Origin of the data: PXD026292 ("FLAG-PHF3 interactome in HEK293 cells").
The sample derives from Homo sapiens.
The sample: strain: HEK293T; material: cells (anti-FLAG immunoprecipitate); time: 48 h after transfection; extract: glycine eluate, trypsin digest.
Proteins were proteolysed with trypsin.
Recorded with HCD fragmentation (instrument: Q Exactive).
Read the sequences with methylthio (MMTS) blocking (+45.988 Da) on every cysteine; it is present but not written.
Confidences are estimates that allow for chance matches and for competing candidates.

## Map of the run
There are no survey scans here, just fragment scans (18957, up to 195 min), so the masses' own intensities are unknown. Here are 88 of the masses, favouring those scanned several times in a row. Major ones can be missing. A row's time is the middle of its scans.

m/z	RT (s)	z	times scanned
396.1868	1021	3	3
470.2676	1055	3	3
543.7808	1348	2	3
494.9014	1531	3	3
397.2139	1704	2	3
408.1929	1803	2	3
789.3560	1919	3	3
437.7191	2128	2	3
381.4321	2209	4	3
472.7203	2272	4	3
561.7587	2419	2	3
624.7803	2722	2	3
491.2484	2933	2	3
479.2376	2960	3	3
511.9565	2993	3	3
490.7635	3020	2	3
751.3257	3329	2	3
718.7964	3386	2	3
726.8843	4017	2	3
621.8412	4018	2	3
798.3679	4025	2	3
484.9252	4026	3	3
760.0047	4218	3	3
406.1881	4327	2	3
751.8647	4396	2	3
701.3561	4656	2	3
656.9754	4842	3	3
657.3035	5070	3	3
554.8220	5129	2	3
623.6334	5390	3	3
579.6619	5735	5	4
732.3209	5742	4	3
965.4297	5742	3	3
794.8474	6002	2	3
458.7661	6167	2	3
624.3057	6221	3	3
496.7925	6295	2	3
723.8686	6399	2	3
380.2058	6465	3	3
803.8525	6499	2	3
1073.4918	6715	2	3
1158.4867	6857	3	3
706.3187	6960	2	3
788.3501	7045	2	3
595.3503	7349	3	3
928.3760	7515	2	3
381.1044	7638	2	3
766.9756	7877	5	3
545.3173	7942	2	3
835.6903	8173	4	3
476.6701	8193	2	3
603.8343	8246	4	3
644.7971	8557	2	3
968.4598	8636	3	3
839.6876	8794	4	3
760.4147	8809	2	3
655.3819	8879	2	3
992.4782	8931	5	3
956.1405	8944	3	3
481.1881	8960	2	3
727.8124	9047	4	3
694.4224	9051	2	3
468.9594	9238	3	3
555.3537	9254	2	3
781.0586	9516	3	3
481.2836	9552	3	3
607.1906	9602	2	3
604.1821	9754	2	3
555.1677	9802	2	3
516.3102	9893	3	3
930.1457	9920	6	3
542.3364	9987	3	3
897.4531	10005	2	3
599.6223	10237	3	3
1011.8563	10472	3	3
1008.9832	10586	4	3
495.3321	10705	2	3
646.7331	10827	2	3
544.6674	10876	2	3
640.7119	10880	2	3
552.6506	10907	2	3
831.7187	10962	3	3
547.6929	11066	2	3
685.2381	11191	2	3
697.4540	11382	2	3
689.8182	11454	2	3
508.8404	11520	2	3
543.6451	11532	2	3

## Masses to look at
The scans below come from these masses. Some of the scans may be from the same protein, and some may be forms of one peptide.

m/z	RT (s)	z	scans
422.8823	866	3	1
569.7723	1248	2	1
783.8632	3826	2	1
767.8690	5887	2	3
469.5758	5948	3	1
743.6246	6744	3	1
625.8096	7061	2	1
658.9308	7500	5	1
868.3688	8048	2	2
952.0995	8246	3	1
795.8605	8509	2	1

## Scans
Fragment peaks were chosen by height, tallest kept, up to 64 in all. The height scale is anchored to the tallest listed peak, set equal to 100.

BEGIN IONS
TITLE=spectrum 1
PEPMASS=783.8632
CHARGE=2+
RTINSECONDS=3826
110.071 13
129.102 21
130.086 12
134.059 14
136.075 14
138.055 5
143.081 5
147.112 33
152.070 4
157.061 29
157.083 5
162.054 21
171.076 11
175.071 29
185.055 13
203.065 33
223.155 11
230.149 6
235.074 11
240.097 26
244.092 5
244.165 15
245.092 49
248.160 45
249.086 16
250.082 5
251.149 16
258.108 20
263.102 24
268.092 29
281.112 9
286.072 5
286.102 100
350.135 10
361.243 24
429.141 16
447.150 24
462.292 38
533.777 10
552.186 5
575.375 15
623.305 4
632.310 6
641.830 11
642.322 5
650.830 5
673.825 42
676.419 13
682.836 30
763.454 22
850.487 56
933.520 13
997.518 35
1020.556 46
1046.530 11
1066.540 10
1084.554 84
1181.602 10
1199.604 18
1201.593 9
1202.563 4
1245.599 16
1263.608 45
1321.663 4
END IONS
Proposed peptide: DSTYSM[Dioxidation]SSTLTLTK
Confidence: fairly high
Ion assignments: 147.112 y1+ +K, 248.160 y2+ +T, 361.243 y3+ +L, 462.292 y4+ +T, 575.375 y5+ +L, 676.419 y6+ +T, 763.454 y7+ +S, 850.487 y8+ +S, 1263.608 y11+ +YSM[Dioxidation], 632.310 y11++, 682.836 y12++ +T, 203.065 b2+ +DS, 129.102 y1-H2O+, 130.086 y1-NH3+, 230.149 y2-H2O+, 1245.599 y11-H2O+, 623.305 y11-H2O++, 673.825 y12-H2O++, 185.055 b2-H2O+, 286.102 b3-H2O+, 175.071 a2+, 136.075 immonium Y

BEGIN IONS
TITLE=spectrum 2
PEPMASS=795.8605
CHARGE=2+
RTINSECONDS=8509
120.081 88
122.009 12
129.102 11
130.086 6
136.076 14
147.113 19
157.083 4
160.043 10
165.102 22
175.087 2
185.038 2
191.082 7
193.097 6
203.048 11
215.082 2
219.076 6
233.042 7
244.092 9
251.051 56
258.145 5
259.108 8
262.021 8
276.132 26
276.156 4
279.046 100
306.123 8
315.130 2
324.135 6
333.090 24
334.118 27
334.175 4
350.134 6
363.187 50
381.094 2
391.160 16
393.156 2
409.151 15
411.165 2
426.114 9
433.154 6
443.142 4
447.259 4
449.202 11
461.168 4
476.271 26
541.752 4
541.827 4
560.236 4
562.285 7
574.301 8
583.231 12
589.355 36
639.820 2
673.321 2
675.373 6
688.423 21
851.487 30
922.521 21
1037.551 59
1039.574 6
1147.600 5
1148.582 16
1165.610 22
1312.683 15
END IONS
Proposed peptide: CEFQDAYVLLSEK
Confidence: high
Source protein: 60 kDa heat shock protein, mitochondrial (HSPD1, P10809)
Ion assignments: 147.113 y1+ +K, 276.156 y2+ +E, 363.187 y3+ +S, 476.271 y4+ +L, 589.355 y5+ +L, 688.423 y6+ +V, 851.487 y7+ +Y, 922.521 y8+ +A, 1037.551 y9+ +D, 1165.610 y10+ +Q, 1312.683 y11+ +F, 279.046 b2+ +CE, 426.114 b3+ +F, 129.102 y1-H2O+, 130.086 y1-NH3+, 258.145 y2-H2O+, 1147.600 y10-H2O+, 1148.582 y10-NH3+, 574.301 y10-H2O++, 122.009 a1+, 251.051 a2+, 244.092 int(QD), 276.132 int(FQ), 315.130 int(QDA), 334.175 int(AYV), 350.134 int(DAY), 391.160 int(FQD), 447.259 int(AYVL), 449.202 int(DAYV), 120.081 immonium F, 136.076 immonium Y

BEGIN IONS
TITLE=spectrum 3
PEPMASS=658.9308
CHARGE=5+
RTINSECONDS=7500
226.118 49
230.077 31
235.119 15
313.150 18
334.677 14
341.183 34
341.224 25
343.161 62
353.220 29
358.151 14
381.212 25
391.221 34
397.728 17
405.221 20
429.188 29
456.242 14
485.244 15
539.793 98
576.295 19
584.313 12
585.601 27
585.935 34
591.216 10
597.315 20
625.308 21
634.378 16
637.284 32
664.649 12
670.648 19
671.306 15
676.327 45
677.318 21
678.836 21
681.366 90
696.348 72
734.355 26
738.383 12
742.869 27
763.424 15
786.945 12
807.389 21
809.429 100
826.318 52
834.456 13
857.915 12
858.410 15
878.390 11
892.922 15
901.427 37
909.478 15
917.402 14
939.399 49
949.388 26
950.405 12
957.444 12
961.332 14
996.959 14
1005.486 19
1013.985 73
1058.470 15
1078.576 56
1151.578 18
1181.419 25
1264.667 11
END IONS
Proposed peptide: GYHAPVALLNDIPQSTEQYDPFAEHRPPK
Confidence: high
Source protein: Splicing factor 3B subunit 1 (SF3B1, O75533)
Ion assignments: 341.224 y3+ +PPK, 634.378 y5+ +HR, 763.424 y6+ +E, 834.456 y7+ +A, 1078.576 y9+ +PF, 539.793 y9++, 597.315 y10++ +D, 678.836 y11++ +Y, 742.869 y12++ +Q, 807.389 y13++ +E, 857.915 y14++ +T, 901.427 y15++ +S, 1013.985 y17++ +PQ, 676.327 y17+++, 358.151 b3+ +GYH, 429.188 b4+ +A, 625.308 b6+ +PV, 696.348 b7+ +A, 809.429 b8+ +L, 405.221 b8++, 1151.578 b11+ +LND, 576.295 b11++, 1264.667 b12+ +I, 681.366 b13++ +P, 734.355 y12-NH3++, 892.922 y15-NH3++, 1005.486 y17-NH3++, 226.118 int(PQ), 230.077 int(ND), 313.150 int(PQS), 343.161 int(LND), 391.221 int(HRP), 456.242 int(LLND), 858.410 y14++ isotope

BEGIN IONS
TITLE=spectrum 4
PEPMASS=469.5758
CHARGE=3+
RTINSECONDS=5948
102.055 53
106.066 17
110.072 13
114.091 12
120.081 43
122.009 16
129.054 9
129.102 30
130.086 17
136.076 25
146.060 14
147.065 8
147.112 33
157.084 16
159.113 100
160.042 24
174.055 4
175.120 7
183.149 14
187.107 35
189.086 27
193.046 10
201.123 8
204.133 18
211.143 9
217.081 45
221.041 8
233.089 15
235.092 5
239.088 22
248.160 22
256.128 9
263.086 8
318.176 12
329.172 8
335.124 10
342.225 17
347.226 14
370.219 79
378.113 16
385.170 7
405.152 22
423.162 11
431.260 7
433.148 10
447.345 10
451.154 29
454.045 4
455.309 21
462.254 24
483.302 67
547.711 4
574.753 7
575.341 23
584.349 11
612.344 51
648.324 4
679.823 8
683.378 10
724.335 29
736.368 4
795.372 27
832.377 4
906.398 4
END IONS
Proposed peptide: RAAALEACLDVTK
Confidence: high
Source protein: Nuclear speckle splicing regulatory protein 1 (NSRP1, Q9H0G5)
Ion assignments: 147.112 y1+ +K, 248.160 y2+ +T, 347.226 y3+ +V, 462.254 y4+ +D, 575.341 y5+ +L, 724.335 y6+ +C, 795.372 y7+ +A, 370.219 b4+, 483.302 b5+ +L, 612.344 b6+ +E, 683.378 b7+ +A, 832.377 b8+ +C, 129.102 y1-H2O+, 130.086 y1-NH3+, 906.398 y8-H2O+, 342.225 a4+, 455.309 a5+, 584.349 a6+, 378.113 int(CLD), 102.055 immonium E

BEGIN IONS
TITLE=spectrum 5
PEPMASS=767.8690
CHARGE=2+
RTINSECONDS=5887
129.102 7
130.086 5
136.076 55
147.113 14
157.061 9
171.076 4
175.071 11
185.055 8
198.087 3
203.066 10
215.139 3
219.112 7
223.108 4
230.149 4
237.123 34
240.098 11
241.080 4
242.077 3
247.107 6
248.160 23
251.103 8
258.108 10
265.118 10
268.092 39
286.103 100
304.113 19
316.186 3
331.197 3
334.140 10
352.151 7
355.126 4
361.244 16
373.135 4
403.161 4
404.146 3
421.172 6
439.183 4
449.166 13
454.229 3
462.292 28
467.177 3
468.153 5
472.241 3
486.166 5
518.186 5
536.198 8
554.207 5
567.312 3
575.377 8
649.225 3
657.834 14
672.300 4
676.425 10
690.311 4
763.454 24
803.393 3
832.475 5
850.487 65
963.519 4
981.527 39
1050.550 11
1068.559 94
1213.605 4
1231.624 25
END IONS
Compared with scan 1, the neutral mass is about 31.99 Da lighter. Shared peaks include scan 1's y1+, y2+, y3+, y4+, y5+, y6+, y7+ and y8+. Shifted by that mass: that scan's y11+ to 1231.624.
Proposed peptide: DSTYSMSSTLTLTK
Confidence: high
Ion assignments: 147.113 y1+ +K, 248.160 y2+ +T, 361.244 y3+ +L, 462.292 y4+ +T, 575.377 y5+ +L, 676.425 y6+ +T, 763.454 y7+ +S, 850.487 y8+ +S, 981.527 y9+ +M, 1068.559 y10+ +S, 1231.624 y11+ +Y, 203.066 b2+ +DS, 304.113 b3+ +T, 467.177 b4+ +Y, 554.207 b5+ +S, 129.102 y1-H2O+, 130.086 y1-NH3+, 230.149 y2-H2O+, 832.475 y8-H2O+, 963.519 y9-H2O+, 1050.550 y10-H2O+, 1213.605 y11-H2O+, 657.834 y12-H2O++, 185.055 b2-H2O+, 286.103 b3-H2O+, 449.166 b4-H2O+, 536.198 b5-H2O+, 175.071 a2+, 439.183 a4+, 215.139 int(TL), 223.108 int(YS-CO), 237.123 int(TY-CO), 247.107 int(TY-H2O), 251.103 int(YS), 265.118 int(TY), 316.186 int(TLT), 334.140 int(STY-H2O), 352.151 int(STY), 136.076 immonium Y

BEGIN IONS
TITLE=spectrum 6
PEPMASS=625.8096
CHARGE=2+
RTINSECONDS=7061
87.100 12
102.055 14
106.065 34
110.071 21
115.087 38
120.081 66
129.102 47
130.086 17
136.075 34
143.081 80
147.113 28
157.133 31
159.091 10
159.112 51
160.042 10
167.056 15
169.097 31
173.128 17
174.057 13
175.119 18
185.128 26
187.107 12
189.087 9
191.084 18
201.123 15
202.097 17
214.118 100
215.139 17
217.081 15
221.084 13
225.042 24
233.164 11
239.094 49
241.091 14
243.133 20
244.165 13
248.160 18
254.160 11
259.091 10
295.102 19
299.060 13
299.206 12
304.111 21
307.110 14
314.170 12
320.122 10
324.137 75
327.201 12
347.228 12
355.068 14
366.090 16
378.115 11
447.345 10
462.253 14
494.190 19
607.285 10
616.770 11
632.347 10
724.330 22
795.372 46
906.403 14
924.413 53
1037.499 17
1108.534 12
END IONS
Compared with scan 4, the neutral mass is about 156.10 Da lighter. Recurring here: that scan's y1+, y2+, y3+, y4+, y6+ and y7+. Moved by the same mass: scan 4's b4+ to 214.118 (b3+ here), b5+ to 327.201 (b4+ here).
Proposed peptide: AAALEACLDVTK
Confidence: high
Source protein: Nuclear speckle splicing regulatory protein 1 (NSRP1, Q9H0G5)
Ion assignments: 147.113 y1+ +K, 248.160 y2+ +T, 347.228 y3+ +V, 462.253 y4+ +D, 724.330 y6+ +CL, 795.372 y7+ +A, 924.413 y8+ +E, 1037.499 y9+ +L, 1108.534 y10+ +A, 143.081 b2+ +AA, 214.118 b3+ +A, 327.201 b4+ +L, 129.102 y1-H2O+, 130.086 y1-NH3+, 906.403 y8-H2O+, 115.087 a2+, 299.206 a4+, 314.170 int(ALE), 378.115 int(CLD), 102.055 immonium E

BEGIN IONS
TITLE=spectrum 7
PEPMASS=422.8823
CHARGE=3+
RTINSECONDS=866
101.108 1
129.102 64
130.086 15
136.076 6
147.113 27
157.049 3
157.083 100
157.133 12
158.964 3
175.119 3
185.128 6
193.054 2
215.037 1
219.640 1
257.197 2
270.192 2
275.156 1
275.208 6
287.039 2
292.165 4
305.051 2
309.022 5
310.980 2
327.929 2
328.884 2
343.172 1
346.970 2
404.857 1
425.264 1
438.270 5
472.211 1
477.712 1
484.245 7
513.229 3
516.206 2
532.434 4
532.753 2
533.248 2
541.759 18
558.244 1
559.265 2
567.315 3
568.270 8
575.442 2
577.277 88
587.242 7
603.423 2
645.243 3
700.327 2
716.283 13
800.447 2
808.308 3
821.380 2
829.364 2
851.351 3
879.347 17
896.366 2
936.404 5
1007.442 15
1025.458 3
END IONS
Proposed peptide: IADREDEYKK
Confidence: high
Source protein: Splicing factor 3B subunit 1 (SF3B1, O75533)
Ion assignments: 147.113 y1+ +K, 275.208 y2+ +K, 438.270 y3+ +Y, 219.640 y3++, 567.315 y4+ +E, 484.245 y7++ +RED, 541.759 y8++ +D, 577.277 y9++ +A, 185.128 b2+ +IA, 700.327 b6+, 829.364 b7+ +E, 129.102 y1-H2O+, 130.086 y1-NH3+, 257.197 y2-H2O+, 275.156 y4-H2O++, 532.753 y8-H2O++, 533.248 y8-NH3++, 568.270 b5-NH3+, 157.133 a2+, 292.165 int(YK), 343.172 int(ADR), 472.211 int(ADRE), 516.206 int(DRED), 101.108 immonium K, 136.076 immonium Y

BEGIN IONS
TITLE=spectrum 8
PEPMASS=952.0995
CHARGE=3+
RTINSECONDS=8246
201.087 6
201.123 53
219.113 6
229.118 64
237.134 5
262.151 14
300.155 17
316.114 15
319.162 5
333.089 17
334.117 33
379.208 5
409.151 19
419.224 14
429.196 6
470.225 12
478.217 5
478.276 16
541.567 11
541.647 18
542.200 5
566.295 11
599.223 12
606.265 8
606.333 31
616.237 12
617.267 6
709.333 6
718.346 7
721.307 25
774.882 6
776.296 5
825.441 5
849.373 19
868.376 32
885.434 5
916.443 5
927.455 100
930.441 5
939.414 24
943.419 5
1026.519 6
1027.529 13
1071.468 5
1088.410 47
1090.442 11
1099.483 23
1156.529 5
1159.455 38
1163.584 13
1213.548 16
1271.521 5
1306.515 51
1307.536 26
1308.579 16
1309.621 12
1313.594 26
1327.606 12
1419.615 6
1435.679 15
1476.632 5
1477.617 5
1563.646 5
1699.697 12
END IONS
Proposed peptide: VHAAVQPGSLDSESGIFACAFDQSESR
Confidence: high
Source protein: Pleiotropic regulator 1 (PLRG1, O43660)
Ion assignments: 262.151 y2+ +SR, 721.307 y6+, 868.376 y7+ +F, 939.414 y8+ +A, 1088.410 y9+ +C, 1159.455 y10+ +A, 1306.515 y11+ +F, 1419.615 y12+ +I, 1476.632 y13+ +G, 1563.646 y14+ +S, 237.134 b2+ +VH, 379.208 b4+ +AA, 478.276 b5+ +V, 606.333 b6+ +Q, 1435.679 b15+, 718.346 b15++, 774.882 b16++ +I, 709.333 b15-H2O++, 470.225 int(PGSLD)

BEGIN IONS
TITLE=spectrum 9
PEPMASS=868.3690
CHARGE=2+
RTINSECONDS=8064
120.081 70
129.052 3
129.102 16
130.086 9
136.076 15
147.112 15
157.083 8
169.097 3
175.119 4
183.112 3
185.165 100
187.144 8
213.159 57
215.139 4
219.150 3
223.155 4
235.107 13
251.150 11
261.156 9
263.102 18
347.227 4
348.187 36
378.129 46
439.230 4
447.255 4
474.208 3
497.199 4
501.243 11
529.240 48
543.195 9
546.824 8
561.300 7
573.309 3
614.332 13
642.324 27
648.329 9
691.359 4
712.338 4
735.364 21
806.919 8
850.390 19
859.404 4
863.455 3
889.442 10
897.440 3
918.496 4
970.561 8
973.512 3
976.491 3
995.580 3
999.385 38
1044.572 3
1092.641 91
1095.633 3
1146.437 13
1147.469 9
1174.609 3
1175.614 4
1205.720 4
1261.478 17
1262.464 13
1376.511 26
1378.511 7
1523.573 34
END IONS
Proposed peptide: LVFDDFCDSSNVSNK
Confidence: high
Source protein: ORC ubiquitin ligase 1 (OBI1, Q5W0B1)
Ion assignments: 147.112 y1+ +K, 261.156 y2+ +N, 348.187 y3+ +S, 447.255 y4+ +V, 561.300 y5+ +N, 648.329 y6+ +S, 735.364 y7+ +S, 850.390 y8+ +D, 999.385 y9+ +C, 1261.478 y11+ +DF, 1376.511 y12+ +D, 1523.573 y13+ +F, 213.159 b2+ +LV, 129.102 y1-H2O+, 130.086 y1-NH3+, 185.165 a2+, 235.107 int(FD-CO), 263.102 int(FD), 378.129 int(FDD), 120.081 immonium F

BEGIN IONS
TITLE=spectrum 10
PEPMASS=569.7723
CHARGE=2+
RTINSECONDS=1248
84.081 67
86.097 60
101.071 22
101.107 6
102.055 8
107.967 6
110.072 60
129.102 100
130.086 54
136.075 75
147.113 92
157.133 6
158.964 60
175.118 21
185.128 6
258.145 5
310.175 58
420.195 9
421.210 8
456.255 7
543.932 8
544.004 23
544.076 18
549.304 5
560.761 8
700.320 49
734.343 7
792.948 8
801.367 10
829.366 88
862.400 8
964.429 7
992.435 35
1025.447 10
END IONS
Relative to scan 7, this peptide measures about 128.10 Da lighter. Recurring here: scan 7's b2+, b6+, b7+ and y1+. Shifted by that mass, divided by the ion's charge: scan 7's y3+ to 310.175 (y2+ here), y7++ to 420.195 (y6++ here).
Proposed peptide: IADREDEYK
Confidence: high
Source protein: Splicing factor 3B subunit 1 (SF3B1, O75533)
Ion assignments: 147.113 y1+ +K, 310.175 y2+ +Y, 420.195 y6++, 1025.447 y8+ +AD, 185.128 b2+ +IA, 456.255 b4+ +DR, 700.320 b6+ +ED, 829.366 b7+ +E, 992.435 b8+ +Y, 129.102 y1-H2O+, 130.086 y1-NH3+, 421.210 y3-H2O+, 157.133 a2+, 801.367 a7+, 964.429 a8+, 560.761 parent-H2O++, 84.081 immonium K-NH3, 86.097 immonium L/I, 101.107 immonium K, 102.055 immonium E, 136.075 immonium Y

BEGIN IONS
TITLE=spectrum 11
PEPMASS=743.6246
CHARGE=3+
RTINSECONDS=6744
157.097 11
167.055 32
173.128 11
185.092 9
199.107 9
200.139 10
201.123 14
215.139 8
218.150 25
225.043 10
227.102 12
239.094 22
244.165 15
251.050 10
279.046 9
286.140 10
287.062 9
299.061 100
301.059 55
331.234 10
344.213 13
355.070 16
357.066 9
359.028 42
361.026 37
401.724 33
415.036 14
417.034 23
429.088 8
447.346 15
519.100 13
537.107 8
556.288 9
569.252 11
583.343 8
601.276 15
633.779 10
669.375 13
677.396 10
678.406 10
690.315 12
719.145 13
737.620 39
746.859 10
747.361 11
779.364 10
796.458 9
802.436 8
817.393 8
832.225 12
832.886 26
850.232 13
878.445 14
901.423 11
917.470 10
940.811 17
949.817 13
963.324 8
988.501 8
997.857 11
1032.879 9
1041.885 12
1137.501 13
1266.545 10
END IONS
Proposed peptide: ECCHGDLLECADDR[Methyl]ADLAK
Confidence: low
Other candidates: ECCHGDLLECADDRAD[Methyl]LAK (very low); ECCHGDLLECADD[Methyl]RADLAK (very low)
These differ only in where the modification sits.
Source protein: Albumin (ALB, P02769, Bos taurus), a common contaminant
Ion assignments for the first candidate: 218.150 y2+ +AK, 331.234 y3+ +L, 344.213 y6++ +R[Methyl]AD, 802.436 y7+ +D, 401.724 y7++, 917.470 y8+ +D, 988.501 y9+ +A, 1137.501 y10+ +C, 569.252 y10++, 1266.545 y11+ +E, 633.779 y11++, 690.315 y12++ +L, 746.859 y13++ +L, 832.886 y15++ +GD, 901.423 y16++ +H, 601.276 y16+++, 279.046 b2+ +EC, 850.232 b7+, 963.324 b8+ +L, 949.817 b16++, 1041.885 b18++ +LA, 200.139 y2-H2O+, 201.123 y2-NH3+, 719.145 b6-H2O+, 832.225 b7-H2O+, 940.811 b16-H2O++, 997.857 b17-NH3++, 1032.879 b18-H2O++, 251.050 a2+, 737.620 parent-H2O+++, 286.140 int(GDL), 747.361 y13++ isotope

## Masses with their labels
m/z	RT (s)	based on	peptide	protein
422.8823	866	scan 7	IADREDEYKK	SF3B1
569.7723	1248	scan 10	IADREDEYK	SF3B1
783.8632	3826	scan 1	DSTYSM[Dioxidation]SSTLTLTK	-
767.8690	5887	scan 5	DSTYSMSSTLTLTK	-
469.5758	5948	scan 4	RAAALEACLDVTK	NSRP1
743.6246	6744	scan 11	ECCHGDLLECADDR[Methyl]ADLAK (site uncertain)	ALB of Bos taurus, a contaminant
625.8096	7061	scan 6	AAALEACLDVTK	NSRP1
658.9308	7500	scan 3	GYHAPVALLNDIPQSTEQYDPFAEHRPPK	SF3B1
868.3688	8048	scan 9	LVFDDFCDSSNVSNK	OBI1
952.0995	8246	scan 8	VHAAVQPGSLDSESGIFACAFDQSESR	PLRG1
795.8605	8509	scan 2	CEFQDAYVLLSEK	HSPD1

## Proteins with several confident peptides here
- Scans 3, 7 and 10: 3 peptides of Splicing factor 3B subunit 1 (SF3B1, O75533). These scans cover residues 83-121 of its 1304 residues.
- Scans 4 and 6: 2 peptides of Nuclear speckle splicing regulatory protein 1 (NSRP1, Q9H0G5). These scans cover residues 164-176 of its 558 residues.